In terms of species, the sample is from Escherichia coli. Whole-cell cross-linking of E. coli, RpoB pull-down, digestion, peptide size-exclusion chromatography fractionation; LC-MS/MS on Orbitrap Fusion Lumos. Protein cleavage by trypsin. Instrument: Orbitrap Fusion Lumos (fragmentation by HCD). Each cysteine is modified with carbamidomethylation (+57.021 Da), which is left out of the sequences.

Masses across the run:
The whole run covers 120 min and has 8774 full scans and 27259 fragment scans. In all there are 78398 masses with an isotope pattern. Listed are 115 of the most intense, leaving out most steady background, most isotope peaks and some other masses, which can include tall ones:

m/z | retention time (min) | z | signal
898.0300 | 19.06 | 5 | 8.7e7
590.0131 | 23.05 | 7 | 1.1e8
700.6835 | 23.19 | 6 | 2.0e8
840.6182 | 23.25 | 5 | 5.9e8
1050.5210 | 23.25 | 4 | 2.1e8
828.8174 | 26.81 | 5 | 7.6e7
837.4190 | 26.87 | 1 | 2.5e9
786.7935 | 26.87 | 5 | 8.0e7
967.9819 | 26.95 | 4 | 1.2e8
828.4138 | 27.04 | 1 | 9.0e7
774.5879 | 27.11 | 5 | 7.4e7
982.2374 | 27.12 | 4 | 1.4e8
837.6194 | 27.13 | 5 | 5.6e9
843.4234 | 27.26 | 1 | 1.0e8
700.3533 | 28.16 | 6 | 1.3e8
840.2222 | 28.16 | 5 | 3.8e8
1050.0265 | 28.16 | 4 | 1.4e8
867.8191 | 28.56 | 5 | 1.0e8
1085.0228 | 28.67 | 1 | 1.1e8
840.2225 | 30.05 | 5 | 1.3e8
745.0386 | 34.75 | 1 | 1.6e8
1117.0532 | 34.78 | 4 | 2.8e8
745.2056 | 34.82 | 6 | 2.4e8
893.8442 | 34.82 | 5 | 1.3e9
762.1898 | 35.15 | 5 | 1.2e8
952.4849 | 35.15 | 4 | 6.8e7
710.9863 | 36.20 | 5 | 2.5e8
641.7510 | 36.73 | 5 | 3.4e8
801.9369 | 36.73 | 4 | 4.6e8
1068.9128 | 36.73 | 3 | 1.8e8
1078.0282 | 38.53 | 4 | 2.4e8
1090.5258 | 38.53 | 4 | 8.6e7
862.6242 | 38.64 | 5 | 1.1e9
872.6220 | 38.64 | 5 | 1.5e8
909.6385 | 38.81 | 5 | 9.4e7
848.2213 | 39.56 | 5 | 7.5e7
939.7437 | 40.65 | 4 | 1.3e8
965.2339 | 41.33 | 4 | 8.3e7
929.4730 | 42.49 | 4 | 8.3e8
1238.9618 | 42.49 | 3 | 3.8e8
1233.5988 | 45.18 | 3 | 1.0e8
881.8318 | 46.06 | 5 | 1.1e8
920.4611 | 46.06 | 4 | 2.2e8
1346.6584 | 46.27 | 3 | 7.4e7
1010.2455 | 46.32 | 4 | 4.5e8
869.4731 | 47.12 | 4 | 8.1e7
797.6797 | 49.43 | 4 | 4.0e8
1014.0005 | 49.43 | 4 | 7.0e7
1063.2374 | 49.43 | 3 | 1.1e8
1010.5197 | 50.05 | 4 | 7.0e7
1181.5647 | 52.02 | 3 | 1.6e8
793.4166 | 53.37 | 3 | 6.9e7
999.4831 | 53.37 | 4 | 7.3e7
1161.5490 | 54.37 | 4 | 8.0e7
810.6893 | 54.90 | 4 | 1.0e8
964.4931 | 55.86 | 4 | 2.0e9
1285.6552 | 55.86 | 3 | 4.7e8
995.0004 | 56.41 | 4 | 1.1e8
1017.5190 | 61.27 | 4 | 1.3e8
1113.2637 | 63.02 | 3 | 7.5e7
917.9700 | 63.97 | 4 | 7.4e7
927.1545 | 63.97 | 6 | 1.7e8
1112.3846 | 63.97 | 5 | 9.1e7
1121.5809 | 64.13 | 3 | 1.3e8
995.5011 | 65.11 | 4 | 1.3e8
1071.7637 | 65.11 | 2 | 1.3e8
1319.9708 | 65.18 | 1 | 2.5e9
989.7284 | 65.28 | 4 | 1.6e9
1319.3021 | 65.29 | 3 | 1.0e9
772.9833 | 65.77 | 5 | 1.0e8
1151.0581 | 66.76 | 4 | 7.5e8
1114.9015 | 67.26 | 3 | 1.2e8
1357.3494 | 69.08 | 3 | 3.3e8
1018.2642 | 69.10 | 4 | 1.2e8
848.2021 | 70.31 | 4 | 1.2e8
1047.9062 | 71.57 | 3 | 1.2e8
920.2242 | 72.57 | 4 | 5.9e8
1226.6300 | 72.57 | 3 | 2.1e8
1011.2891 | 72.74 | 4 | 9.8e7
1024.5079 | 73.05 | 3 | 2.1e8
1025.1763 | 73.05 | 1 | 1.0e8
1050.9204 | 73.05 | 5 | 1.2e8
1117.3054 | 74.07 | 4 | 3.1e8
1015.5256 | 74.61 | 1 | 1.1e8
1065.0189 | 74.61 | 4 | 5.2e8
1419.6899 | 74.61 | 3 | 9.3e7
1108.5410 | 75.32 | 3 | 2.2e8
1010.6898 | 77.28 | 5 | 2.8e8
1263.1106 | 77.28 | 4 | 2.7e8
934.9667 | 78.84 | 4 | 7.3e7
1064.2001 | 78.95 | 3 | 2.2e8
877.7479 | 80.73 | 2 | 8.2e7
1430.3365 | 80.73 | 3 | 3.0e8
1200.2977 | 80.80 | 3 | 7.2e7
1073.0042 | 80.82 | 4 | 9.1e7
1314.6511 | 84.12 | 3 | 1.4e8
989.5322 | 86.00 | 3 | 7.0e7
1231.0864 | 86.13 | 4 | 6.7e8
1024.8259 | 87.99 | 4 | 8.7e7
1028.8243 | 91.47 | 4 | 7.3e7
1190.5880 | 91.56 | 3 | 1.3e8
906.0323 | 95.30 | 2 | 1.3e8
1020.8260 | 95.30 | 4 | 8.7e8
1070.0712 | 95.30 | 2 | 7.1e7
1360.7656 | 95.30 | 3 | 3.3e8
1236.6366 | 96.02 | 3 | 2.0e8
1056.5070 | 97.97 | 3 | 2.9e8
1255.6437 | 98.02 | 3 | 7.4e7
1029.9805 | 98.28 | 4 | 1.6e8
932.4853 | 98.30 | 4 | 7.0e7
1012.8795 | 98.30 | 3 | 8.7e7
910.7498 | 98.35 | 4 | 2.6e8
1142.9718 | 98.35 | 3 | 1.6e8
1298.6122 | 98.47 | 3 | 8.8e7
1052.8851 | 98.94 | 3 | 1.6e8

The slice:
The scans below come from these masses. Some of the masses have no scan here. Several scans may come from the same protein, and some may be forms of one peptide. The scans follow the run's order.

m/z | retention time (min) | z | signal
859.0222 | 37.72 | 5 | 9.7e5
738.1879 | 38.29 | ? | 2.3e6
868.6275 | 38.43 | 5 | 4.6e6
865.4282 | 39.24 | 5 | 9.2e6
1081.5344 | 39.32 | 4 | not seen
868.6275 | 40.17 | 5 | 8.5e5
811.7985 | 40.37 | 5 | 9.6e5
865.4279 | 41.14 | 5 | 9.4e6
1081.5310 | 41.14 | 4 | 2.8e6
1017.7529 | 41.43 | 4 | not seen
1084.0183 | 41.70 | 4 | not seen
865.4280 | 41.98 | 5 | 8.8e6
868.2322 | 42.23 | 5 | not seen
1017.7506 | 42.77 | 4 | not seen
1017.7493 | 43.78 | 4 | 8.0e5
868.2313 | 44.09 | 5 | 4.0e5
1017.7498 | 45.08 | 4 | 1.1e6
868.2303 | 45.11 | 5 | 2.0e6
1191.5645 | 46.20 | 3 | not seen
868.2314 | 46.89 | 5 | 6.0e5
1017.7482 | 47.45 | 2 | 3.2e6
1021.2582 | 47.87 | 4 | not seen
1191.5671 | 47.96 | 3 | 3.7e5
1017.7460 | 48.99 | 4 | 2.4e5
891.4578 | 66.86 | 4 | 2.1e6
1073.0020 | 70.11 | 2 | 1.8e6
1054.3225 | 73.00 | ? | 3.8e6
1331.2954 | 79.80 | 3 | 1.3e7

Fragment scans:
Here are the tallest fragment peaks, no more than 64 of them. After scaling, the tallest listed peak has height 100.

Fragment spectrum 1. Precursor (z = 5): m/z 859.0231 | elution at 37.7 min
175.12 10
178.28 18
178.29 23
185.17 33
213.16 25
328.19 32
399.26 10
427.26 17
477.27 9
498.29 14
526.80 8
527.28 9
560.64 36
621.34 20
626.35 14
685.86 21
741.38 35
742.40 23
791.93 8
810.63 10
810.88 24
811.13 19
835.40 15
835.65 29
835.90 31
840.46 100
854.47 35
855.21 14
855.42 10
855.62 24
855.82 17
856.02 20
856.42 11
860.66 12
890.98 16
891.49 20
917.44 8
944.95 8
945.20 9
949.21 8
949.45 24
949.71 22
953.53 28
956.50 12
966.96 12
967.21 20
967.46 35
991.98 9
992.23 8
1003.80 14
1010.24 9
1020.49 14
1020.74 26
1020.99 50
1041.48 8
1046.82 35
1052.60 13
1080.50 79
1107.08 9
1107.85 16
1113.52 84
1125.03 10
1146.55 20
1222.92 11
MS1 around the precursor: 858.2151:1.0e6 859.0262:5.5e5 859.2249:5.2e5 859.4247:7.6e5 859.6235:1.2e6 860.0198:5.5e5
Fragment matches:
- y(1), 175.12
- a(2), 185.17
- b(2), 213.16
- b(3), 328.19
- a(4), 399.26
- b(4), 427.26
- b(5), 498.29
- y(15)+++, 560.64
- y(11)++, 621.34
- b(6), 626.35
- y(12)++, 685.86
- b(7), 741.38
- y(13)++, 742.40
- y(14)++, 791.93
- y(15)++, 840.46
- b(8), 854.47
- precursor-H2O^5, 855.42
- precursor-NH3^5, 855.62
- precursor-NH3^5 13C, 855.82
- precursor-NH3^5 13C2, 856.02
- y(16)++, 890.98
- y(16)++ 13C, 891.49
- b(9), 953.53
- y(17)++, 956.50
- y(27)+++, 1003.80
- y(28)+++, 1046.82
- b(10), 1052.60
- y(29)+++, 1080.50
- y(20)++, 1107.08
- y(30)+++, 1113.52
- b(21)++, 1125.03
- y(31)+++, 1146.55
Candidates: {"LVDVAQDLVVTEDDCGT(-18.01)HEGIMMTPVIEGGDVKEPLRDR": 0.20, "LVDVAQDLVVT(-18.01)EDDCGTHEGIMMTPVIEGGDVKEPLRDR": 0.20, "LVDVAQDLVVTE(-18.01)DDCGTHEGIMMTPVIEGGDVKEPLRDR": 0.10, "LVDVAQDLVVTEDDCGTHE(-18.01)GIMMTPVIEGGDVKEPLRDR": 0.10, "none of these": 0.40}

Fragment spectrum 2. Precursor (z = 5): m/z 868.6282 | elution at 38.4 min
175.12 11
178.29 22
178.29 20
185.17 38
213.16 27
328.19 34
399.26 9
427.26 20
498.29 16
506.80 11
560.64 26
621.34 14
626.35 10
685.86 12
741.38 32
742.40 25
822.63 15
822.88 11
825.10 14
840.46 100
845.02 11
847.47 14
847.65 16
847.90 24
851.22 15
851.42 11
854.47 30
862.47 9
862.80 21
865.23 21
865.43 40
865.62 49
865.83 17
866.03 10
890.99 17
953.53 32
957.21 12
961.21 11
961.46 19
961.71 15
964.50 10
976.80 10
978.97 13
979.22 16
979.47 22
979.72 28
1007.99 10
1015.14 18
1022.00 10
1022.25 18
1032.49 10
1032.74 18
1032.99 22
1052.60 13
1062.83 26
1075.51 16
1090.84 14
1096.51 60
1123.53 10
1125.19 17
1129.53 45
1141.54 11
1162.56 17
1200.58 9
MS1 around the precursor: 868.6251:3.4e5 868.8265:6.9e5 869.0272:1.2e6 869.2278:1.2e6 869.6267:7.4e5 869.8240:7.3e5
Fragment matches:
- y(1), 175.12
- a(2), 185.17
- b(2), 213.16
- b(3), 328.19
- a(4), 399.26
- b(4), 427.26
- b(5), 498.29
- y(8)++, 506.80
- y(15)+++, 560.64
- y(11)++, 621.34
- b(6), 626.35
- y(12)++, 685.86
- b(7), 741.38
- y(13)++, 742.40
- y(15)++, 840.46
- b(8), 854.47
- precursor-NH3^5, 865.23
- precursor-NH3^5 13C, 865.43
- precursor-NH3^5 13C2, 865.62
- precursor-NH3^5 13C3, 865.83
- y(16)++, 890.99
- b(9), 953.53
- y(17)++, 964.50
- y(26)+++, 976.80
- y(27)+++, 1015.14
- b(10), 1052.60
- y(28)+++, 1062.83
- y(29)+++, 1096.51
- y(30)+++, 1129.53
- y(31)+++, 1162.56
Candidates: {"LVDVAQDLVVTE(+14.02)DDCGTHEGIMM(+15.99)TPVIEGGDVKEPLRDR": 0.30, "LVDVAQDLVVTEDDCGTHE(+14.02)GIMM(+15.99)TPVIEGGDVKEPLRDR": 0.30, "LVDVAQDLVVTEDD(+14.02)CGTHEGIMM(+15.99)TPVIEGGDVKEPLRDR": 0.10, "LVDVAQDLVVTED(+14.02)DCGTHEGIMM(+15.99)TPVIEGGDVKEPLRDR": 0.10, "none of these": 0.20}

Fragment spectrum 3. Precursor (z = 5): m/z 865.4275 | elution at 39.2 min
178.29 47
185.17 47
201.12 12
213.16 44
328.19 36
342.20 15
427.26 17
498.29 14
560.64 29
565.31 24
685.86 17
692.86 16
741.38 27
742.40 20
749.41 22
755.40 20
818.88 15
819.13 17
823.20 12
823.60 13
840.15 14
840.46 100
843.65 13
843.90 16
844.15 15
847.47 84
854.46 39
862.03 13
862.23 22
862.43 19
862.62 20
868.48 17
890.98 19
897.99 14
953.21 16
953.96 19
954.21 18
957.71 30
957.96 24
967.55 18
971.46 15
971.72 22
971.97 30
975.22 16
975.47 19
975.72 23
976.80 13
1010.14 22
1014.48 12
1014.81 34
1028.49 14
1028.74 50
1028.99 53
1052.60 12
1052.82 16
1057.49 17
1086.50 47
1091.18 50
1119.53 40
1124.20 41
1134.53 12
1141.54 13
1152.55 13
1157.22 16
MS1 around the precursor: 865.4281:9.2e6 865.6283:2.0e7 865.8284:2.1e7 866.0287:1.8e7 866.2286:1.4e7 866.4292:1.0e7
Fragment matches: nothing assigned
Candidates: unidentified

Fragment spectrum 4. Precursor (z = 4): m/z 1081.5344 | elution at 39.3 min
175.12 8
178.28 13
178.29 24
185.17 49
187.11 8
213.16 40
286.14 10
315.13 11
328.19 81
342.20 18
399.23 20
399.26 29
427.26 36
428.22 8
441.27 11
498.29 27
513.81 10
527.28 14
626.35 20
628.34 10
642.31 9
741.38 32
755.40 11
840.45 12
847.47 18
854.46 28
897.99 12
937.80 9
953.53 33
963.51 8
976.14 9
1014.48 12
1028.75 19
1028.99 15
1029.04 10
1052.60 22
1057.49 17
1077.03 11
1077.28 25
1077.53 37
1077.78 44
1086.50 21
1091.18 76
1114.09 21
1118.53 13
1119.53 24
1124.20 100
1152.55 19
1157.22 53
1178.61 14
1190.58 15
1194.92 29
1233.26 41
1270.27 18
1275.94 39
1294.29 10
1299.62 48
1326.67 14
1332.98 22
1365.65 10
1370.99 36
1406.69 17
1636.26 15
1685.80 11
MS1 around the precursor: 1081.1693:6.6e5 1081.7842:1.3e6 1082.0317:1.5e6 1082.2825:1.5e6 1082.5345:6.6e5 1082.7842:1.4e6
Fragment matches:
- y(1), 175.12
- a(2), 185.17
- b(2), 213.16
- int. DVA, 286.14
- int. AQD, 315.13
- b(3), 328.19
- int. VIE, 342.20
- int. VIEG, 399.23
- a(4), 399.26
- b(4), 427.26
- int. AQDL, 428.22
- b(5), 498.29
- y(8)++, 513.81
- b(6), 626.35
- y(11)++, 628.34
- b(7), 741.38
- y(15)++, 847.47
- b(8), 854.46
- y(16)++, 897.99
- y(25)+++, 937.80
- b(9), 953.53
- y(17)++, 963.51
- y(26)+++, 976.14
- y(27)+++, 1014.48
- y(18)++, 1029.04
- b(10), 1052.60
- y(28)+++, 1057.49
- precursor-H2O++++, 1077.03
- precursor-NH3++++, 1077.28
- precursor-NH3++++ 13C, 1077.53
- precursor-NH3++++ 13C2, 1077.78
- y(29)+++, 1091.18
- y(20)++, 1114.09
- y(30)+++, 1124.20
- y(31)+++, 1157.22
- y(21)++, 1178.61
- y(32)+++, 1194.92
- y(33)+++, 1233.26
- y(34)+++, 1275.94
- y(35)+++, 1299.62
- y(37)+++, 1370.99
- y(29)++, 1636.26
- y(30)++, 1685.80
Candidates: {"LVDVAQDLVVTEDDCGTHEGIMMTPVIEGGDVKE(+14.02)PLRDR": 0.40, "LVDVAQDLVVTEDDCGTHEGIMMTPVIEGGDVKEPLR(+14.02)DR": 0.20, "LVDVAQDLVVTEDDCGTHEGIMMTPVIEGGDVKEPLRD(+14.02)R": 0.15, "LVDVAQDLVVTEDDCGTHEGIMMTPVIEGGDVK(+14.02)EPLRDR": 0.10, "none of these": 0.15}

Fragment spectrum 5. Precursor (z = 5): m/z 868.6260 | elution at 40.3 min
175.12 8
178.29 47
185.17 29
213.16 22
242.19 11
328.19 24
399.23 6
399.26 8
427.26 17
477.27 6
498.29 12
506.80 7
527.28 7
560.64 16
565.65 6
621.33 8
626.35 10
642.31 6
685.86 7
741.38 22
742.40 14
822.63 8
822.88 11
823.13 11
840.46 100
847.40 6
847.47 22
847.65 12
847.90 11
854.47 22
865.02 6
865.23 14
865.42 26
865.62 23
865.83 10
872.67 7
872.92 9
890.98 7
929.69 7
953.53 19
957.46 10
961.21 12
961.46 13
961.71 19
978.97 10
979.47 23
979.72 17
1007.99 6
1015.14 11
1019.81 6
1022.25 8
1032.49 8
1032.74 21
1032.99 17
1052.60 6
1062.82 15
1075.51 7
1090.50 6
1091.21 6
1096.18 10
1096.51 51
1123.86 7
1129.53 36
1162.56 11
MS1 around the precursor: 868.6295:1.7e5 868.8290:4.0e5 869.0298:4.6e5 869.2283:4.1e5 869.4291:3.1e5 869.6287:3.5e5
Fragment matches:
- y(1), 175.12
- a(2), 185.17
- b(2), 213.16
- b(3), 328.19
- int. VIEG, 399.23
- a(4), 399.26
- b(4), 427.26
- b(5), 498.29
- y(8)++, 506.80
- y(15)+++, 560.64
- y(11)++, 621.33
- b(6), 626.35
- y(12)++, 685.86
- b(7), 741.38
- y(13)++, 742.40
- y(15)++, 840.46
- b(8), 854.47
- precursor-H2O^5, 865.02
- precursor-NH3^5, 865.23
- precursor-NH3^5 13C, 865.42
- precursor-NH3^5 13C2, 865.62
- precursor-NH3^5 13C3, 865.83
- y(16)++, 890.98
- b(9), 953.53
- y(27)+++, 1015.14
- b(10), 1052.60
- y(28)+++, 1062.82
- y(29)+++, 1096.51
- y(30)+++, 1129.53
- y(31)+++, 1162.56
Candidates: {"LVDVAQDLVVTE(+14.02)DDCGTHEGIMM(+15.99)TPVIEGGDVKEPLRDR": 0.10, "LVDVAQDLVVTE(+14.02)DDCGTHEGIM(+15.99)MTPVIEGGDVKEPLRDR": 0.10, "LVDVAQDLVVTEDDCGTHE(+14.02)GIM(+15.99)MTPVIEGGDVKEPLRDR": 0.10, "none of these": 0.70}

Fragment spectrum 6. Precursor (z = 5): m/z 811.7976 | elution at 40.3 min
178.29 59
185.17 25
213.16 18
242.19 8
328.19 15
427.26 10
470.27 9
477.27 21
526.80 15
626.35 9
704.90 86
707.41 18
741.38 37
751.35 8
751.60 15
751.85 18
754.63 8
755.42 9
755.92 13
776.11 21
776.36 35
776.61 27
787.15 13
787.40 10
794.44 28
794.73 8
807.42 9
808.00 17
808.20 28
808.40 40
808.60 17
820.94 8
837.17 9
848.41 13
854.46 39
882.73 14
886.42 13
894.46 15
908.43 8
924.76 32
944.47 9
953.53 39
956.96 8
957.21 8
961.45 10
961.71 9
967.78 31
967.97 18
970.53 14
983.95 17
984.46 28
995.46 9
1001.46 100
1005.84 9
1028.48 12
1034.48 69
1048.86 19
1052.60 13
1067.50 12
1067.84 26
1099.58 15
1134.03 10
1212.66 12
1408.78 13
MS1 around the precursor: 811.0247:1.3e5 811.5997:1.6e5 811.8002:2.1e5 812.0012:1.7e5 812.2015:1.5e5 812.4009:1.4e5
Fragment matches:
- a(2), 185.17
- b(2), 213.16
- b(3), 328.19
- b(4), 427.26
- y(13)+++, 470.27
- b(6), 626.35
- y(13)++, 704.90
- b(7), 741.38
- y(14)++, 755.42
- y(14)++ 13C, 755.92
- y(22)+++, 794.73
- precursor-H2O^5, 808.00
- precursor-NH3^5, 808.20
- precursor-NH3^5 13C, 808.40
- precursor-NH3^5 13C2, 808.60
- y(15)++, 820.94
- b(8), 854.46
- y(24)+++, 886.42
- y(16)++, 894.46
- y(25)+++, 924.76
- b(9), 953.53
- y(26)+++, 967.78
- y(9), 970.53
- b(18)++, 984.46
- y(27)+++, 1001.46
- y(28)+++, 1034.48
- b(10), 1052.60
- y(29)+++, 1067.50
- y(29)+++ 13C, 1067.84
- y(10), 1099.58
- b(21)++, 1134.03
- y(11), 1212.66
- y(13), 1408.78
Candidates: {"LVDVAQDLVVTEDDCGTHEGIM(+15.99)MTPVIEGGDVKEPLR isolated at M+1": 0.85, "LVDVAQDLVVTEDDCGTHEGIMM(+15.99)TPVIEGGDVKEPLR isolated at M+1": 0.15}

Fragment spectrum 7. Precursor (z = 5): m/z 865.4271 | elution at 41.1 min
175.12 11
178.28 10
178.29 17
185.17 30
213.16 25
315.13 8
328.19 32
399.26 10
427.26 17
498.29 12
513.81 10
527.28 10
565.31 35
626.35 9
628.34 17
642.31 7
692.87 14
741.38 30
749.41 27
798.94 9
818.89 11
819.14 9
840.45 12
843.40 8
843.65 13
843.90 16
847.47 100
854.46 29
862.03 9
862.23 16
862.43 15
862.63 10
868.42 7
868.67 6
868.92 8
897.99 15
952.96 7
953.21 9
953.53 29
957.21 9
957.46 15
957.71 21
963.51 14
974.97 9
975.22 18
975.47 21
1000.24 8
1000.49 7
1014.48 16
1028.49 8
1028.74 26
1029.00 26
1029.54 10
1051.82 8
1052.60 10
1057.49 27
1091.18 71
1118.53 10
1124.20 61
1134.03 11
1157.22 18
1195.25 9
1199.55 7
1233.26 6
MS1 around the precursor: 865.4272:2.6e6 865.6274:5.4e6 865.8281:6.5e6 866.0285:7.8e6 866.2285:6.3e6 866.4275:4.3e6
Fragment matches:
- y(1), 175.12
- a(2), 185.17
- b(2), 213.16
- int. AQD, 315.13
- b(3), 328.19
- a(4), 399.26
- b(4), 427.26
- b(5), 498.29
- y(8)++, 513.81
- y(15)+++, 565.31
- b(6), 626.35
- y(11)++, 628.34
- y(12)++, 692.87
- b(7), 741.38
- y(13)++, 749.41
- y(14)++, 798.94
- y(15)++, 847.47
- b(8), 854.46
- precursor-NH3^5, 862.03
- precursor-NH3^5 13C, 862.23
- precursor-NH3^5 13C2, 862.43
- precursor-NH3^5 13C3, 862.63
- y(16)++, 897.99
- b(9), 953.53
- y(17)++, 963.51
- y(27)+++, 1014.48
- b(10), 1052.60
- y(28)+++, 1057.49
- y(29)+++, 1091.18
- y(30)+++, 1124.20
- b(21)++, 1134.03
- y(31)+++, 1157.22
- b(22)++, 1199.55
- y(33)+++, 1233.26
Candidates: {"LVDVAQDLVVTEDDCGTHEGIMMTPVIEGGDVKE(+14.02)PLRDR": 0.40, "LVDVAQDLVVTEDDCGTHEGIMMTPVIEGGDVKEPLR(+14.02)DR": 0.20, "LVDVAQDLVVTEDDCGTHEGIMMTPVIEGGDVKEPLRD(+14.02)R": 0.15, "LVDVAQDLVVTEDDCGTHEGIMMTPVIEGGDVK(+14.02)EPLRDR": 0.10, "none of these": 0.15}

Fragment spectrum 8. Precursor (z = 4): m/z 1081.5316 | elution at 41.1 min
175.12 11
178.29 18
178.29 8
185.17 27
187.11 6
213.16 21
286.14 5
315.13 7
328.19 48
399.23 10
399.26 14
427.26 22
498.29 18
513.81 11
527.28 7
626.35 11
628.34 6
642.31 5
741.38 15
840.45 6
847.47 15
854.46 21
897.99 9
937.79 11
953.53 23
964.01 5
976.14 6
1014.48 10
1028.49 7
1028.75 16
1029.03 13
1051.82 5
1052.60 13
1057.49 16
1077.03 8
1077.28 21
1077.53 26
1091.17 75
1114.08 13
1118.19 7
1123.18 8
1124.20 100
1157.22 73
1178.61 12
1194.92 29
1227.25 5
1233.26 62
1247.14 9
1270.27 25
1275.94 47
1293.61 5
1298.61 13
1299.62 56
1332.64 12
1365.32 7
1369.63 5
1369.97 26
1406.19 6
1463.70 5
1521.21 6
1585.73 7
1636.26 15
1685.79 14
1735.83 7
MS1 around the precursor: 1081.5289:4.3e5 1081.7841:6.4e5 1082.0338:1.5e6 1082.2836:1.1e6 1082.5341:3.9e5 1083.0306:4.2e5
Fragment matches:
- y(1), 175.12
- a(2), 185.17
- b(2), 213.16
- int. DVA, 286.14
- int. AQD, 315.13
- b(3), 328.19
- int. VIEG, 399.23
- a(4), 399.26
- b(4), 427.26
- b(5), 498.29
- y(8)++, 513.81
- b(6), 626.35
- y(11)++, 628.34
- b(7), 741.38
- y(15)++, 847.47
- b(8), 854.46
- y(16)++, 897.99
- y(25)+++, 937.79
- b(9), 953.53
- y(26)+++, 976.14
- y(27)+++, 1014.48
- y(37)++++, 1028.49
- y(37)++++ 13C, 1028.75
- y(18)++, 1029.03
- b(10), 1052.60
- y(28)+++, 1057.49
- precursor-H2O++++, 1077.03
- precursor-NH3++++, 1077.28
- precursor-NH3++++ 13C, 1077.53
- y(29)+++, 1091.17
- y(20)++, 1114.08
- y(30)+++, 1124.20
- y(31)+++, 1157.22
- y(21)++, 1178.61
- y(32)+++, 1194.92
- y(33)+++, 1233.26
- y(22)++, 1247.14
- y(34)+++, 1275.94
- y(35)+++, 1299.62
- y(36)+++, 1332.64
- y(25)++, 1406.19
- y(26)++, 1463.70
- y(27)++, 1521.21
- y(28)++, 1585.73
- y(29)++, 1636.26
- y(30)++, 1685.79
Candidates: {"LVDVAQDLVVTEDDCGTHEGIMMTPVIEGGDVKE(+14.02)PLRDR": 0.40, "LVDVAQDLVVTEDDCGTHEGIMMTPVIEGGDVKEPLR(+14.02)DR": 0.20, "LVDVAQDLVVTEDDCGTHEGIMMTPVIEGGDVKEPLRD(+14.02)R": 0.15, "LVDVAQDLVVTEDDCGTHEGIMMTPVIEGGDVK(+14.02)EPLRDR": 0.10, "none of these": 0.15}

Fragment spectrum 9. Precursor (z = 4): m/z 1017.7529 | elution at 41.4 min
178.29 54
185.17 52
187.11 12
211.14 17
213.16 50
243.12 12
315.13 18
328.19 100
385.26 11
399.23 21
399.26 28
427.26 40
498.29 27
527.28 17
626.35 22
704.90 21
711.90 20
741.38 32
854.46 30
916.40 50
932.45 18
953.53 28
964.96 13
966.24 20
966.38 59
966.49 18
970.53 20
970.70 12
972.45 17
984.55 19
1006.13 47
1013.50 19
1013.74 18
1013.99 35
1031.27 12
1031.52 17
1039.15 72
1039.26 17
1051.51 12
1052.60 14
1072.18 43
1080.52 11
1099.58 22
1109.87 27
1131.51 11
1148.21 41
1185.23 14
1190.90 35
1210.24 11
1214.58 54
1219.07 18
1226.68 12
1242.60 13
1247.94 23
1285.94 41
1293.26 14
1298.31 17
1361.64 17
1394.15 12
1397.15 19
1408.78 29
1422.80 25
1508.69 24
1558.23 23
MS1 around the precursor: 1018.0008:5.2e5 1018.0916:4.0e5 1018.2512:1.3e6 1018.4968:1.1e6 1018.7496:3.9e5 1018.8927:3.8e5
Fragment matches: nothing assigned
Candidates: not identified

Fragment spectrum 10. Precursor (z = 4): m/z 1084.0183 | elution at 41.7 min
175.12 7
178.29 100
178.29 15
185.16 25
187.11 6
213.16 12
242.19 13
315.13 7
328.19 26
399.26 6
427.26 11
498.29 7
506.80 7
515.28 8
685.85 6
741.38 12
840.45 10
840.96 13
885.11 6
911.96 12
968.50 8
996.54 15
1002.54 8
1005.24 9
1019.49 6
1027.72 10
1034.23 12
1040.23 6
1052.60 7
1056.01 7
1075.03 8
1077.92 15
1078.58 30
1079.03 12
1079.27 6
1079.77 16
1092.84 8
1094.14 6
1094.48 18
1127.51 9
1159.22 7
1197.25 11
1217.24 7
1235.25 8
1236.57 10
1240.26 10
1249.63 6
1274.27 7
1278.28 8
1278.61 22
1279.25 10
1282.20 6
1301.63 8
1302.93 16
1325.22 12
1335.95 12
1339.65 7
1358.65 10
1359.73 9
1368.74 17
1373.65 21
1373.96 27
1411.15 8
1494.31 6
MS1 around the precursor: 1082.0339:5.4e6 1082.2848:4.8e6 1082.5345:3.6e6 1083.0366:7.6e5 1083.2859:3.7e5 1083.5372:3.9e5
Fragment matches:
- y(1), 175.12
- a(2), 185.16
- b(2), 213.16
- int. AQD, 315.13
- b(3), 328.19
- a(4), 399.26
- b(4), 427.26
- b(5), 498.29
- y(8)++, 506.80
- y(12)++, 685.85
- b(7), 741.38
- y(15)++, 840.45
- y(15)++ 13C, 840.96
- b(10), 1052.60
- precursor-NH3++++, 1079.77
- y(29)+++, 1094.48
- y(30)+++, 1127.51
- y(33)+++, 1236.57
- y(34)+++, 1279.25
- y(35)+++, 1302.93
- y(36)+++, 1335.95
- y(25)++, 1411.15
Candidates: {"LVDVAQDLVVTEDDCGTHEGIMMTPVIEGGDVKEPLRDR + an aluminium ion in place of three protons (+23.958 Da) (site open)": 0.40, "none of these": 0.60}

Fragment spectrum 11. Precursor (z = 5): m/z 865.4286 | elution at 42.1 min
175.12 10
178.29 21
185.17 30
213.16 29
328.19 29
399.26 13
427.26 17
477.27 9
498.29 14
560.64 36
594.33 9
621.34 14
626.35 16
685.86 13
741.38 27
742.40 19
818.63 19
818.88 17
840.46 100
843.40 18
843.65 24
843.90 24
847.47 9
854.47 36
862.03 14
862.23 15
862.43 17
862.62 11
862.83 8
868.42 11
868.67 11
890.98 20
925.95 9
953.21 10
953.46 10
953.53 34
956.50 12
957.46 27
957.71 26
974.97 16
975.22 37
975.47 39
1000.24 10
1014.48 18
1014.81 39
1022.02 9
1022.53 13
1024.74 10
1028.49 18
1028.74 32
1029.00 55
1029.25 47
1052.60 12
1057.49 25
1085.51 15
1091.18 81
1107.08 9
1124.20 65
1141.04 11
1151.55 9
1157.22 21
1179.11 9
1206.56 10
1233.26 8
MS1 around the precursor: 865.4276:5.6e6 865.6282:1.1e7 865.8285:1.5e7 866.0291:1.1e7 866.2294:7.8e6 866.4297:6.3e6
Fragment matches:
- y(1), 175.12
- a(2), 185.17
- b(2), 213.16
- b(3), 328.19
- a(4), 399.26
- b(4), 427.26
- b(5), 498.29
- y(15)+++, 560.64
- y(16)+++, 594.33
- y(11)++, 621.34
- b(6), 626.35
- y(12)++, 685.86
- b(7), 741.38
- y(13)++, 742.40
- y(15)++, 840.46
- b(8), 854.47
- precursor-NH3^5, 862.03
- precursor-NH3^5 13C, 862.23
- precursor-NH3^5 13C2, 862.43
- precursor-NH3^5 13C3, 862.62
- y(16)++, 890.98
- b(9), 953.53
- y(17)++, 956.50
- y(18)++, 1022.02
- y(18)++ 13C, 1022.53
- b(10), 1052.60
- y(28)+++, 1057.49
- y(29)+++, 1091.18
- y(20)++, 1107.08
- y(30)+++, 1124.20
- b(21)++, 1141.04
- y(31)+++, 1157.22
- b(22)++, 1206.56
- y(33)+++, 1233.26
Candidates: {"LVDVAQDLVVTE(+14.02)DDCGTHEGIMMTPVIEGGDVKEPLRDR": 0.30, "LVDVAQDLVVTEDDCGTHE(+14.02)GIMMTPVIEGGDVKEPLRDR": 0.25, "LVDVAQDLVVTED(+14.02)DCGTHEGIMMTPVIEGGDVKEPLRDR": 0.15, "LVDVAQDLVVTEDD(+14.02)CGTHEGIMMTPVIEGGDVKEPLRDR": 0.15, "none of these": 0.15}

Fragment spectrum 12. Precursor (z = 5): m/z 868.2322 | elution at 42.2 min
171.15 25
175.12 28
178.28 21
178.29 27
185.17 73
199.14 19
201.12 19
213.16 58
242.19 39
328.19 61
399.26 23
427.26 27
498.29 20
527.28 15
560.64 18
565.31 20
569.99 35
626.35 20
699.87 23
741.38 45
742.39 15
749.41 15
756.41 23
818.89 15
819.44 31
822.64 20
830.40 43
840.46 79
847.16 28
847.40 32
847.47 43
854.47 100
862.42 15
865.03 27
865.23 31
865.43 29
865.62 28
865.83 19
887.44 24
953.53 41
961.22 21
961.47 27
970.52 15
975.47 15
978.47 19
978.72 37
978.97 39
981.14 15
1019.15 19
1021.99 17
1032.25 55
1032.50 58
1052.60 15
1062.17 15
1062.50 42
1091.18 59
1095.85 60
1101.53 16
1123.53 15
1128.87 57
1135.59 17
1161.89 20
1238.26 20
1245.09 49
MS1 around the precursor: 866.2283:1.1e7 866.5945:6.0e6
Fragment matches: nothing assigned
Candidates: no peptide assigned

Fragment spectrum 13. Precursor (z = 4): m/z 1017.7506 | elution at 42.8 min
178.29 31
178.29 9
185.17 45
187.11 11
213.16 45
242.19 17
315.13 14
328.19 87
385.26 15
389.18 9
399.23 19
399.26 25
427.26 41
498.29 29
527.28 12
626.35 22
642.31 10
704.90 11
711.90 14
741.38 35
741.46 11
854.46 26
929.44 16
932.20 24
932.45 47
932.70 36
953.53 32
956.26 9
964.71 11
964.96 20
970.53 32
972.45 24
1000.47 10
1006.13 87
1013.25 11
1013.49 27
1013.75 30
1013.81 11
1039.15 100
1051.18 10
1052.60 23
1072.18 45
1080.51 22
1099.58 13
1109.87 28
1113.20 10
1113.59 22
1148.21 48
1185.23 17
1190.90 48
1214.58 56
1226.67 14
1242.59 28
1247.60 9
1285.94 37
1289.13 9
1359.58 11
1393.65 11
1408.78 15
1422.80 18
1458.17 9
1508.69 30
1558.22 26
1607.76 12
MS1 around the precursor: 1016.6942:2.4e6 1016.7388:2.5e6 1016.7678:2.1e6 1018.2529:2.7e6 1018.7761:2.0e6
Fragment matches:
- a(2), 185.17
- b(2), 213.16
- int. AQD, 315.13
- b(3), 328.19
- y(3), 385.26
- a(4), 399.26
- b(4), 427.26
- b(5), 498.29
- b(6), 626.35
- y(13)++, 711.90
- b(7), 741.38
- y(6), 741.46
- b(8), 854.46
- y(25)+++, 929.44
- b(9), 953.53
- y(35)++++, 964.71
- y(35)++++ 13C, 964.96
- y(9), 970.53
- y(26)+++, 972.45
- y(27)+++, 1006.13
- precursor-H2O++++, 1013.25
- precursor-NH3++++, 1013.49
- precursor-NH3++++ 13C, 1013.75
- y(28)+++, 1039.15
- b(10), 1052.60
- y(29)+++, 1072.18
- y(30)+++, 1109.87
- y(10), 1113.59
- y(31)+++, 1148.21
- y(32)+++, 1190.90
- y(33)+++, 1214.58
- y(11), 1226.67
- y(34)+++, 1247.60
- y(35)+++, 1285.94
- y(25)++, 1393.65
- y(13), 1422.80
- y(26)++, 1458.17
- y(27)++, 1508.69
- y(28)++, 1558.22
- y(29)++, 1607.76
Candidates: {"LVDVAQDLVVTEDDCGTHEGIMM(+15.99)TPVIE(+14.02)GGDVKEPLR": 0.20, "LVDVAQDLVVTEDDCGTHEGIM(+15.99)MTPVIE(+14.02)GGDVKEPLR": 0.20, "none of these": 0.60}

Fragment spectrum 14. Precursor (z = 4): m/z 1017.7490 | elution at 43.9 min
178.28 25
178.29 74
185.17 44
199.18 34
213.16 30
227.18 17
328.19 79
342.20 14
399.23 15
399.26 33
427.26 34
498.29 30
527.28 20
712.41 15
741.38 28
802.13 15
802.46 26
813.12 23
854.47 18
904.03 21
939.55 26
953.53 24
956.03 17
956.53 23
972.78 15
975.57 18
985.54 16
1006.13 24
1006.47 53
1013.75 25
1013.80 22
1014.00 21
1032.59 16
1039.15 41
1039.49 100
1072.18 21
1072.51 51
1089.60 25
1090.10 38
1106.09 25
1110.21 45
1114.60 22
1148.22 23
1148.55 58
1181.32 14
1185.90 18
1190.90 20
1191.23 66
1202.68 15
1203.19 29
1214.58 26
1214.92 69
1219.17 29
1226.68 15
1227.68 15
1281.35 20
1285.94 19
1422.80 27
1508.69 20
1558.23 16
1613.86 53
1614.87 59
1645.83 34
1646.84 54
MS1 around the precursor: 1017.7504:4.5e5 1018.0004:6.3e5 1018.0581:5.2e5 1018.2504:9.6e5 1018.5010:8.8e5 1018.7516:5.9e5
Fragment matches:
- a(2), 185.17
- b(2), 213.16
- b(3), 328.19
- int. VIE, 342.20
- int. VIEG, 399.23
- a(4), 399.26
- b(4), 427.26
- b(5), 498.29
- b(7), 741.38
- b(8), 854.47
- b(9), 953.53
- y(27)+++, 1006.13
- y(27)+++ 13C, 1006.47
- y(28)+++, 1039.15
- y(28)+++ 13C, 1039.49
- y(29)+++, 1072.18
- y(29)+++ 13C, 1072.51
- y(31)+++, 1148.22
- y(31)+++ 13C, 1148.55
- y(32)+++, 1190.90
- y(32)+++ 13C, 1191.23
- y(33)+++, 1214.58
- y(33)+++ 13C, 1214.92
- y(11), 1226.68
- y(11) 13C, 1227.68
- y(35)+++, 1285.94
- y(13), 1422.80
- y(27)++, 1508.69
- y(28)++, 1558.23
Candidates: {"LVDVAQDLVVTEDDCGTHEGIM(+15.99)MTPVIEGGDVKE(+14.02)PLR": 0.15, "LVDVAQDLVVTEDDCGTHEGIM(+15.99)MTPVIE(+14.02)GGDVKEPLR": 0.15, "LVDVAQDLVVTEDDCGTHEGIM(+15.99)MTPVIEGGD(+14.02)VKEPLR": 0.05, "none of these": 0.65}

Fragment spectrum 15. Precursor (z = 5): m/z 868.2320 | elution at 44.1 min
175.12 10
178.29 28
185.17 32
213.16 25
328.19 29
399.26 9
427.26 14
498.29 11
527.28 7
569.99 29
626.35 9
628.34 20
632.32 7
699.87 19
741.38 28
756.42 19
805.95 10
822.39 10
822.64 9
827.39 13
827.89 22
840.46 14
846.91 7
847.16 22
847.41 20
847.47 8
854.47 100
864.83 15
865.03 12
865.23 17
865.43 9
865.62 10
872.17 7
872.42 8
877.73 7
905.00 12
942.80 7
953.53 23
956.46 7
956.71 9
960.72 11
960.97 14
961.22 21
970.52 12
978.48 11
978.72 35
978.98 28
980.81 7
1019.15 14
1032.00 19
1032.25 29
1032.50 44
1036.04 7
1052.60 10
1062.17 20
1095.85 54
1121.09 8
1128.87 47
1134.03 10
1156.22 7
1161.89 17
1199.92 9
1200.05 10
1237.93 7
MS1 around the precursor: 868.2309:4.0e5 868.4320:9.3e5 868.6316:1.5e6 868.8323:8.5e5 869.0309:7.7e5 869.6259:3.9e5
Fragment matches:
- y(1), 175.12
- a(2), 185.17
- b(2), 213.16
- b(3), 328.19
- a(4), 399.26
- b(4), 427.26
- b(5), 498.29
- y(15)+++, 569.99
- b(6), 626.35
- y(11)++, 628.34
- y(12)++, 699.87
- b(7), 741.38
- y(13)++, 756.42
- y(14)++, 805.95
- precursor-NH3^5, 864.83
- precursor-NH3^5 13C, 865.03
- precursor-NH3^5 13C2, 865.23
- precursor-NH3^5 13C3, 865.43
- y(16)++, 905.00
- b(9), 953.53
- y(17)++, 970.52
- y(26)+++, 980.81
- y(27)+++, 1019.15
- y(18)++, 1036.04
- b(10), 1052.60
- y(28)+++, 1062.17
- y(29)+++, 1095.85
- y(20)++, 1121.09
- y(30)+++, 1128.87
- b(21)++, 1134.03
- y(31)+++, 1161.89
- y(33)+++, 1237.93
Candidates: {"LVDVAQDLVVTEDDCGTHEGIMMTPVIE(+14.02)GGDVKE(+14.02)PLRDR": 0.35, "LVDVAQDLVVTEDDCGTHEGIMMTPVIE(+14.02)GGDVKEPLR(+14.02)DR": 0.15, "LVDVAQDLVVTEDDCGTHEGIMMTPVIE(+14.02)GGD(+14.02)VKEPLRDR": 0.15, "LVDVAQDLVVTEDDCGTHEGIMMTPVIE(+14.02)GGDVKEPLRD(+14.02)R": 0.15, "none of these": 0.20}

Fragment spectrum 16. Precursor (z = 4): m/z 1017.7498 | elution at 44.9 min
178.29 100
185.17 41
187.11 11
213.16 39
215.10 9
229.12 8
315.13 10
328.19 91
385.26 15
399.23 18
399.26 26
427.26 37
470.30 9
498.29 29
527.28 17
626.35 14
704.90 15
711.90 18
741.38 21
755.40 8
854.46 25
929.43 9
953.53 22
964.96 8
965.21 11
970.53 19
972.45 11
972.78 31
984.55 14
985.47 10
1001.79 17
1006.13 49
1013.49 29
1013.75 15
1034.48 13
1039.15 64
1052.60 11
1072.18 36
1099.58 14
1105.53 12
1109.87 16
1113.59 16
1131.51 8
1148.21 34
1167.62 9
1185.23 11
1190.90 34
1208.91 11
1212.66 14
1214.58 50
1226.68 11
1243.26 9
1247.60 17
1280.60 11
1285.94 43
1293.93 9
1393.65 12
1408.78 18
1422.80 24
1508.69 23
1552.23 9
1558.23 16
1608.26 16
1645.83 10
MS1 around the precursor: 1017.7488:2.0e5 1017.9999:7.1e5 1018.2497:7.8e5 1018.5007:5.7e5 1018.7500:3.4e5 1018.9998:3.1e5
Fragment matches: nothing assigned
Candidates: no peptide assigned

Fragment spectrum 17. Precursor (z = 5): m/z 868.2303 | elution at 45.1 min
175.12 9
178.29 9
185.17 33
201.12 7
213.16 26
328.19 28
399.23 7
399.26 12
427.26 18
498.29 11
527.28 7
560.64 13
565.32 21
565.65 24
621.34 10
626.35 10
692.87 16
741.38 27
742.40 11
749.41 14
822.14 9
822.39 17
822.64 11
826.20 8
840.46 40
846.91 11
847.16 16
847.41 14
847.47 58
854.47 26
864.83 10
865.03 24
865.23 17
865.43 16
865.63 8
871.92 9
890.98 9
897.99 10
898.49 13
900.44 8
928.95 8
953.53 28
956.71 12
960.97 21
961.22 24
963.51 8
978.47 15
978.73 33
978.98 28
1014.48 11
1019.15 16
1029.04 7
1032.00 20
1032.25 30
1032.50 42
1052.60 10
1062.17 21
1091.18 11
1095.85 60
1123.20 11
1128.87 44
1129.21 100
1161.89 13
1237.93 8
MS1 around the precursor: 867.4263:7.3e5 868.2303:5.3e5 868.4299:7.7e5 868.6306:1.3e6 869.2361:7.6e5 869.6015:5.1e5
Fragment matches:
- y(1), 175.12
- a(2), 185.17
- int. VT, 201.12
- b(2), 213.16
- b(3), 328.19
- a(4), 399.26
- b(4), 427.26
- b(5), 498.29
- y(15)+++, 565.32
- y(15)+++ 13C, 565.65
- y(11)++, 621.34
- b(6), 626.35
- y(12)++, 692.87
- b(7), 741.38
- y(13)++, 749.41
- y(15)++, 847.47
- b(8), 854.47
- precursor-NH3^5, 864.83
- precursor-NH3^5 13C, 865.03
- precursor-NH3^5 13C2, 865.23
- precursor-NH3^5 13C3, 865.43
- y(16)++, 897.99
- y(16)++ 13C, 898.49
- b(9), 953.53
- y(17)++, 963.51
- y(27)+++, 1014.48
- y(18)++, 1029.04
- b(10), 1052.60
- y(28)+++, 1062.17
- y(29)+++, 1095.85
- y(30)+++, 1128.87
- y(30)+++ 13C, 1129.21
- y(31)+++, 1161.89
- y(33)+++, 1237.93
Candidates: {"LVDVAQDLVVTE(+14.02)DDCGTHEGIMMTPVIE(+14.02)GGDVKEPLRDR": 0.25, "LVDVAQDLVVTEDDCGTHE(+14.02)GIMMTPVIE(+14.02)GGDVKEPLRDR": 0.25, "LVDVAQDLVVTED(+14.02)DCGTHEGIMMTPVIE(+14.02)GGDVKEPLRDR": 0.10, "LVDVAQDLVVTEDD(+14.02)CGTHEGIMMTPVIE(+14.02)GGDVKEPLRDR": 0.10, "none of these": 0.30}

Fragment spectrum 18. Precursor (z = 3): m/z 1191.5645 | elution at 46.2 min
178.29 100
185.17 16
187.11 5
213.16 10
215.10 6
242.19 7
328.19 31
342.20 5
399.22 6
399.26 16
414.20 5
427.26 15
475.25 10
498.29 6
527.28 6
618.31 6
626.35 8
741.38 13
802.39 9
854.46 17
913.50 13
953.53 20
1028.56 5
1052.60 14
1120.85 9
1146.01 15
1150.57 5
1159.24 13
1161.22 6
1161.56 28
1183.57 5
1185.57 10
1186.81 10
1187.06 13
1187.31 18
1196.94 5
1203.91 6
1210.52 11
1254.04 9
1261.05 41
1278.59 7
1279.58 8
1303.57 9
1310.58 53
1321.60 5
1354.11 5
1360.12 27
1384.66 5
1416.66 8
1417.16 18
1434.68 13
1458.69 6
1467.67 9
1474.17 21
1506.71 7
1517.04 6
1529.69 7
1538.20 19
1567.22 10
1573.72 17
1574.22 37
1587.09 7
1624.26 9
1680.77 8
Fragment matches:
- a(2), 185.17
- int. VD-CO, 187.11
- b(2), 213.16
- int. VD, 215.10
- b(3), 328.19
- a(4), 399.26
- int. DVAQ, 414.20
- b(4), 427.26
- y(5), 475.25
- b(5), 498.29
- y(6), 618.31
- b(6), 626.35
- b(7), 741.38
- b(8), 854.46
- b(9), 953.53
- y(10), 1028.56
- b(10), 1052.60
- y(31)+++, 1120.85
- y(21)++, 1146.01
- precursor-H2O+++, 1185.57
- y(22)++, 1210.52
- y(23)++, 1261.05
- y(24)-CH4SO++, 1278.59
- y(24)++, 1310.58
- y(25)++, 1360.12
- y(26)-CH4SO++, 1384.66
- y(26)++, 1416.66
- y(26)++ 13C, 1417.16
- y(27)++, 1474.17
- y(28)-NH3++, 1529.69
- y(28)++, 1538.20
- y(29)++, 1573.72
- y(29)++ 13C, 1574.22
- y(31)++, 1680.77
Candidates: {"LVDVAQDLVVTEDDCGTHEGIM(+15.99)MTPVIE(+14.02)GGDVK": 0.30, "none of these": 0.70}

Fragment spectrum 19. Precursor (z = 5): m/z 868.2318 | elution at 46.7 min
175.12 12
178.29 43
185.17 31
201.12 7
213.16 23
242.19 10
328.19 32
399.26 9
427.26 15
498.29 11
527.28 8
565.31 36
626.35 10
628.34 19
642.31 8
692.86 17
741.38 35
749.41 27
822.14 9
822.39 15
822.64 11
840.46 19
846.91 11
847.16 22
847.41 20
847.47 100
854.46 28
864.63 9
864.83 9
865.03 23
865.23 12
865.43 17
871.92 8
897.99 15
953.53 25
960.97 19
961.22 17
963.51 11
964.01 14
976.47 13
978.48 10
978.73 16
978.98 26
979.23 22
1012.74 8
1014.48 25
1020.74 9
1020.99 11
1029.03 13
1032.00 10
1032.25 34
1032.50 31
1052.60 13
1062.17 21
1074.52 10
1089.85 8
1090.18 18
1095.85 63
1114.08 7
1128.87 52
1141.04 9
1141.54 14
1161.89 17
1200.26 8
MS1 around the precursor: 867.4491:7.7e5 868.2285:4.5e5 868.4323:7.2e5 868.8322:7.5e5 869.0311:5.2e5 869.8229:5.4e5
Fragment matches:
- y(1), 175.12
- a(2), 185.17
- int. VT, 201.12
- b(2), 213.16
- b(3), 328.19
- a(4), 399.26
- b(4), 427.26
- b(5), 498.29
- y(15)+++, 565.31
- b(6), 626.35
- y(11)++, 628.34
- y(12)++, 692.86
- b(7), 741.38
- y(13)++, 749.41
- y(15)++, 847.47
- b(8), 854.46
- precursor-H2O^5, 864.63
- precursor-NH3^5, 864.83
- precursor-NH3^5 13C, 865.03
- precursor-NH3^5 13C2, 865.23
- precursor-NH3^5 13C3, 865.43
- y(16)++, 897.99
- b(9), 953.53
- y(17)++, 963.51
- y(17)++ 13C, 964.01
- y(27)+++, 1014.48
- y(18)++, 1029.03
- b(10), 1052.60
- y(28)+++, 1062.17
- y(29)+++, 1095.85
- y(20)++, 1114.08
- y(30)+++, 1128.87
- b(21)++, 1141.04
- b(21)++ 13C, 1141.54
- y(31)+++, 1161.89
Candidates: {"LVDVAQDLVVTE(+14.02)DDCGTHEGIMMTPVIEGGDVKE(+14.02)PLRDR": 0.10, "LVDVAQDLVVTEDDCGTHE(+14.02)GIMMTPVIEGGDVKE(+14.02)PLRDR": 0.10, "LVDVAQDLVVTE(+14.02)DDCGTHEGIMMTPVIEGGDVKEPLR(+14.02)DR": 0.05, "LVDVAQDLVVTEDDCGTHE(+14.02)GIMMTPVIEGGDVKEPLR(+14.02)DR": 0.05, "none of these": 0.70}

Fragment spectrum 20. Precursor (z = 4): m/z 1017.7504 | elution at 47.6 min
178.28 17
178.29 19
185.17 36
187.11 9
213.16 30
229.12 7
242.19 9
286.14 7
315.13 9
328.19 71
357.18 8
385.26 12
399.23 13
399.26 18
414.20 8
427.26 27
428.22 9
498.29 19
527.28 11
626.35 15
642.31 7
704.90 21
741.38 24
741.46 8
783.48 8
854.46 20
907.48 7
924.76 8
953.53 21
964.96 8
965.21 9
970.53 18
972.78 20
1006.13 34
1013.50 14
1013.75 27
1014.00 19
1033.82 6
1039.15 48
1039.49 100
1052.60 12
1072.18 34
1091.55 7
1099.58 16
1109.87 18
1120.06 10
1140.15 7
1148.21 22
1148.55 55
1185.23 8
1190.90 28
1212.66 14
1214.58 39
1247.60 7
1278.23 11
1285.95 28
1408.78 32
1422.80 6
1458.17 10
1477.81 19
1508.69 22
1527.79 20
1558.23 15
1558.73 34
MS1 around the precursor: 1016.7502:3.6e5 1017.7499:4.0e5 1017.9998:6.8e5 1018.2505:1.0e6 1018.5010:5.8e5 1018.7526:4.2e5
Fragment matches:
- a(2), 185.17
- b(2), 213.16
- int. DL, 229.12
- int. DVA, 286.14
- int. AQD, 315.13
- b(3), 328.19
- int. QDL, 357.18
- y(3), 385.26
- int. VIEG, 399.23
- a(4), 399.26
- int. DVAQ, 414.20
- b(4), 427.26
- int. AQDL, 428.22
- b(5), 498.29
- b(6), 626.35
- y(13)++, 704.90
- b(7), 741.38
- y(6), 741.46
- b(8), 854.46
- y(25)+++, 924.76
- b(9), 953.53
- y(9), 970.53
- y(27)+++, 1006.13
- precursor-NH3++++, 1013.50
- precursor-NH3++++ 13C, 1013.75
- precursor-NH3++++ 13C2, 1014.00
- y(28)+++, 1039.15
- y(28)+++ 13C, 1039.49
- b(10), 1052.60
- y(29)+++, 1072.18
- y(10), 1099.58
- y(30)+++, 1109.87
- y(31)+++, 1148.21
- y(31)+++ 13C, 1148.55
- y(32)+++, 1190.90
- y(11), 1212.66
- y(33)+++, 1214.58
- y(34)+++, 1247.60
- y(35)+++, 1285.95
- y(13), 1408.78
- y(26)++, 1458.17
- y(27)++, 1508.69
- y(28)++, 1558.23
- y(28)++ 13C, 1558.73
Candidates: {"LVDVAQDLVVTE(+14.02)DDCGTHEGIMM(+15.99)TPVIEGGDVKEPLR": 0.10, "LVDVAQDLVVTE(+14.02)DDCGTHEGIM(+15.99)MTPVIEGGDVKEPLR": 0.10, "LVDVAQDLVVTEDDCGTHE(+14.02)GIM(+15.99)MTPVIEGGDVKEPLR": 0.10, "none of these": 0.70}

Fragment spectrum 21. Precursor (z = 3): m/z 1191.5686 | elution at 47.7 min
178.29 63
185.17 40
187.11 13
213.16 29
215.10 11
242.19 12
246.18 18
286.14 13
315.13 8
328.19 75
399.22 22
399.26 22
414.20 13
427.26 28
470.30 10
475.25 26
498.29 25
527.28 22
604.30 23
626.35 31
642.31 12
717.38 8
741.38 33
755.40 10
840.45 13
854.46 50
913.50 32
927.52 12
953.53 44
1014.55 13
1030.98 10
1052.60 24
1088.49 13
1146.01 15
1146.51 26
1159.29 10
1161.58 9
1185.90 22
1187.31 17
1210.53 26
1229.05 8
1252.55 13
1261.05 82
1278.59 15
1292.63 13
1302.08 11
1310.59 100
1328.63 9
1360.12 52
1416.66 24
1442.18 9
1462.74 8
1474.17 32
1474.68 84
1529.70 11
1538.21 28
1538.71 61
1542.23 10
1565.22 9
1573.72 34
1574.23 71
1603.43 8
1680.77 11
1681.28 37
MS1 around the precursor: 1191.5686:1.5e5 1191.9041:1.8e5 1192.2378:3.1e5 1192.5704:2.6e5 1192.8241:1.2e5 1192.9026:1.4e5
Fragment matches:
- a(2), 185.17
- int. VD-CO, 187.11
- b(2), 213.16
- int. VD, 215.10
- y(2), 246.18
- int. DVA, 286.14
- int. AQD, 315.13
- b(3), 328.19
- int. VIEG, 399.22
- a(4), 399.26
- int. DVAQ, 414.20
- b(4), 427.26
- a(5), 470.30
- y(5), 475.25
- b(5), 498.29
- y(6), 604.30
- b(6), 626.35
- y(7), 717.38
- b(7), 741.38
- b(8), 854.46
- y(9), 913.50
- b(9), 953.53
- y(10), 1014.55
- y(19)++, 1030.98
- b(10), 1052.60
- y(20)++, 1088.49
- y(21)++, 1146.01
- y(21)++ 13C, 1146.51
- y(11), 1161.58
- precursor-NH3+++, 1185.90
- y(22)++, 1210.53
- y(23)-CH4SO++, 1229.05
- y(23)-NH3++, 1252.55
- y(23)++, 1261.05
- y(24)-CH4SO++, 1278.59
- y(12), 1292.63
- y(24)-NH3++, 1302.08
- y(24)++, 1310.59
- y(25)++, 1360.12
- y(26)++, 1416.66
- y(27)-CH4SO++, 1442.18
- y(14), 1462.74
- y(27)++, 1474.17
- y(27)++ 13C, 1474.68
- y(28)-NH3++, 1529.70
- y(28)++, 1538.21
- y(28)++ 13C, 1538.71
- y(29)-NH3++, 1565.22
- y(29)++, 1573.72
- y(29)++ 13C, 1574.23
- y(31)++, 1680.77
- y(31)++ 13C, 1681.28
Candidates: {"LVDVAQDLVVTEDDCGTHE(+14.02)GIMM(+15.99)TPVIEGGDVK": 0.75, "LVDVAQDLVVTEDDCGTHE(+14.02)GIM(+15.99)MTPVIEGGDVK": 0.05, "none of these": 0.20}

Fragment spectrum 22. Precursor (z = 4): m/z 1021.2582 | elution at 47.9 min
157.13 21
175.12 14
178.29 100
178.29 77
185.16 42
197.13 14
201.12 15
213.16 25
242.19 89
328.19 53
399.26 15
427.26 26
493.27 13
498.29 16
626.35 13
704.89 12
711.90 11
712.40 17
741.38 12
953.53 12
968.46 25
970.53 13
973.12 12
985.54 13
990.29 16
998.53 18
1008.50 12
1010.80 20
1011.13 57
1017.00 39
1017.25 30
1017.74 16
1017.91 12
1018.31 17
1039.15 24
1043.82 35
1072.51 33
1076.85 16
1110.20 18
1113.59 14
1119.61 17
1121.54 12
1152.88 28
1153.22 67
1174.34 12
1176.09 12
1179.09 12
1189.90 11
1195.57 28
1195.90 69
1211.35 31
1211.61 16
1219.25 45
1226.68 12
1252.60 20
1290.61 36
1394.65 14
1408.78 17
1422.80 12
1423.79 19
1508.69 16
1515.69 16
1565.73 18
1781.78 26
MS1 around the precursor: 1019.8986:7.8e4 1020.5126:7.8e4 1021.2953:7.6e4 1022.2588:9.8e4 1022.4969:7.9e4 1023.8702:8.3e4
Fragment matches:
- y(1), 175.12
- a(2), 185.16
- b(2), 213.16
- b(3), 328.19
- a(4), 399.26
- b(4), 427.26
- b(5), 498.29
- b(6), 626.35
- y(13)++, 711.90
- y(13)++ 13C, 712.40
- b(7), 741.38
- b(9), 953.53
- y(9), 970.53
- y(27)+++, 1010.80
- y(27)+++ 13C, 1011.13
- precursor-NH3++++, 1017.00
- precursor-NH3++++ 13C, 1017.25
- y(28)+++, 1043.82
- y(29)+++, 1076.85
- y(10), 1113.59
- y(31)+++, 1152.88
- y(31)+++ 13C, 1153.22
- y(32)+++, 1195.57
- y(32)+++ 13C, 1195.90
- y(33)+++, 1219.25
- y(11), 1226.68
- y(35)+++, 1290.61
- y(13), 1422.80
- y(13) 13C, 1423.79
- y(27)++, 1515.69
Candidates: {"LVDVAQDLVVTE(+14.02)DDCGTHEGIMM(+15.99)TPVIE(+14.02)GGDVKEPLR": 0.10, "LVDVAQDLVVTE(+14.02)DDCGTHEGIM(+15.99)MTPVIE(+14.02)GGDVKEPLR": 0.10, "LVDVAQDLVVTEDDCGTHE(+14.02)GIM(+15.99)MTPVIE(+14.02)GGDVKEPLR": 0.10, "none of these": 0.70}

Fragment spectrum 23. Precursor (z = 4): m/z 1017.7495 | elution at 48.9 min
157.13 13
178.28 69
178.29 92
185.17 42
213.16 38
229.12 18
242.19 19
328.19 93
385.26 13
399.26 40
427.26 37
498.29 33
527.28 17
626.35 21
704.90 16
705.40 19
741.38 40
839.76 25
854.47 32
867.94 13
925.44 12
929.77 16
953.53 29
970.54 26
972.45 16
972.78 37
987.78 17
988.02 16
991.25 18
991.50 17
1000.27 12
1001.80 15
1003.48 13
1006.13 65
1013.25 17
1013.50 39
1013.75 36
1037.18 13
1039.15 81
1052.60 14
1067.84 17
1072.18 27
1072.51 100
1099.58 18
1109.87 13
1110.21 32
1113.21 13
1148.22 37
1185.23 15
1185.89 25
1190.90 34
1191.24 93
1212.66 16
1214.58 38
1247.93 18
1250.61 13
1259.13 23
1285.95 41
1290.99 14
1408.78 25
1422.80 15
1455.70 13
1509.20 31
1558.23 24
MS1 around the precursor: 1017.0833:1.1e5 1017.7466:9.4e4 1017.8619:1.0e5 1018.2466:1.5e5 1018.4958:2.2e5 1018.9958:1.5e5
Fragment matches:
- a(2), 185.17
- b(2), 213.16
- int. DL, 229.12
- b(3), 328.19
- y(3), 385.26
- a(4), 399.26
- b(4), 427.26
- b(5), 498.29
- b(6), 626.35
- y(13)++, 704.90
- y(13)++ 13C, 705.40
- b(7), 741.38
- b(8), 854.47
- b(9), 953.53
- y(9), 970.54
- y(26)+++, 972.45
- y(26)+++ 13C, 972.78
- y(27)+++, 1006.13
- precursor-H2O++++, 1013.25
- precursor-NH3++++, 1013.50
- precursor-NH3++++ 13C, 1013.75
- y(28)+++, 1039.15
- b(10), 1052.60
- y(29)+++, 1072.18
- y(10), 1099.58
- y(30)+++, 1109.87
- y(30)+++ 13C, 1110.21
- y(31)+++, 1148.22
- y(32)+++, 1190.90
- y(32)+++ 13C, 1191.24
- y(11), 1212.66
- y(33)+++, 1214.58
- y(35)+++, 1285.95
- y(13), 1408.78
- y(28)++, 1558.23
Candidates: {"LVDVAQDLVVTE(+14.02)DDCGTHEGIM(+15.99)MTPVIEGGDVKEPLR": 0.10, "LVDVAQDLVVTEDDCGTHE(+14.02)GIM(+15.99)MTPVIEGGDVKEPLR": 0.10, "LVDVAQDLVVTE(+14.02)DDCGTHEGIMM(+15.99)TPVIEGGDVKEPLR": 0.10, "none of these": 0.70}

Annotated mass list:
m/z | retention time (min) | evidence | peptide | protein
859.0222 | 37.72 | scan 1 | LVDVAQDLVVTEDDCGT(-18.01)HEGIMMTPVIEGGDVKEPLRDR (only a guess) | rpoC, if the peptide is right
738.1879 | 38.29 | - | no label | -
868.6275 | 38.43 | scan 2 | LVDVAQDLVVTE(+14.02)DDCGTHEGIMM(+15.99)TPVIEGGDVKEPLRDR (only a guess) | rpoC, if the peptide is right
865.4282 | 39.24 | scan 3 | no label | -
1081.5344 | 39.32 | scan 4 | LVDVAQDLVVTEDDCGTHEGIMMTPVIEGGDVKE(+14.02)PLRDR (site uncertain) | rpoC
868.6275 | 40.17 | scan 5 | LVDVAQDLVVTE(+14.02)DDCGTHEGIMM(+15.99)TPVIEGGDVKEPLRDR (only a guess) | rpoC, if the peptide is right
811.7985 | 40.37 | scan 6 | LVDVAQDLVVTEDDCGTHEGIM(+15.99)MTPVIEGGDVKEPLR isolated at M+1 (site uncertain) | rpoC
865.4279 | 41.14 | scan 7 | LVDVAQDLVVTEDDCGTHEGIMMTPVIEGGDVKE(+14.02)PLRDR (site uncertain) | rpoC
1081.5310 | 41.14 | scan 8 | LVDVAQDLVVTEDDCGTHEGIMMTPVIEGGDVKE(+14.02)PLRDR (site uncertain) | rpoC
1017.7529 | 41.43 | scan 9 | no label | -
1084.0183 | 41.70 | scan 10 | LVDVAQDLVVTEDDCGTHEGIMMTPVIEGGDVKEPLRDR and an aluminium ion in place of three protons (+23.958 Da), position not fixed by the fragments (only a guess) | rpoC, if the peptide is right
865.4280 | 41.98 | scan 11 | LVDVAQDLVVTE(+14.02)DDCGTHEGIMMTPVIEGGDVKEPLRDR (site uncertain) | rpoC
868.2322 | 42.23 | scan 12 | no label | -
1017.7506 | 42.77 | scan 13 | LVDVAQDLVVTEDDCGTHEGIMM(+15.99)TPVIE(+14.02)GGDVKEPLR (only a guess) | rpoC, if the peptide is right
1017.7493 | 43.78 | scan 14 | LVDVAQDLVVTEDDCGTHEGIM(+15.99)MTPVIEGGDVKE(+14.02)PLR (only a guess) | rpoC, if the peptide is right
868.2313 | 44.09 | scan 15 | LVDVAQDLVVTEDDCGTHEGIMMTPVIE(+14.02)GGDVKE(+14.02)PLRDR (only a guess) | rpoC, if the peptide is right
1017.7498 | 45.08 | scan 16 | no label | -
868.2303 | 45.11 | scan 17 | LVDVAQDLVVTE(+14.02)DDCGTHEGIMMTPVIE(+14.02)GGDVKEPLRDR (only a guess) | rpoC, if the peptide is right
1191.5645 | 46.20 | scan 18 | LVDVAQDLVVTEDDCGTHEGIM(+15.99)MTPVIE(+14.02)GGDVK (only a guess) | rpoC, if the peptide is right
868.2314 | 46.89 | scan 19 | LVDVAQDLVVTE(+14.02)DDCGTHEGIMMTPVIEGGDVKE(+14.02)PLRDR (only a guess) | rpoC, if the peptide is right
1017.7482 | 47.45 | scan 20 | LVDVAQDLVVTE(+14.02)DDCGTHEGIMM(+15.99)TPVIEGGDVKEPLR (only a guess) | rpoC, if the peptide is right
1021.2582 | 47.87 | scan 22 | LVDVAQDLVVTE(+14.02)DDCGTHEGIMM(+15.99)TPVIE(+14.02)GGDVKEPLR (only a guess) | rpoC, if the peptide is right
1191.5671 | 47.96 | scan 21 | LVDVAQDLVVTEDDCGTHE(+14.02)GIMM(+15.99)TPVIEGGDVK (uncertain) | rpoC, if the peptide is right
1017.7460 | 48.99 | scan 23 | LVDVAQDLVVTE(+14.02)DDCGTHEGIM(+15.99)MTPVIEGGDVKEPLR (only a guess) | rpoC, if the peptide is right
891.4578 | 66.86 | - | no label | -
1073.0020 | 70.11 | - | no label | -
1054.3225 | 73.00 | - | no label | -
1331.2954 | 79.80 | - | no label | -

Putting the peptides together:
- Scans 4, 6, 7, 8 and 11: 2 peptides of DNA-directed RNA polymerase subunit beta' (rpoC, P0A8T8). These scans cover residues 800-838 of its 1407 residues. Scans 1, 2, 5, 10, 13, 14, 15, 17, 18, 19, 20, 21, 22 and 23 may belong here too.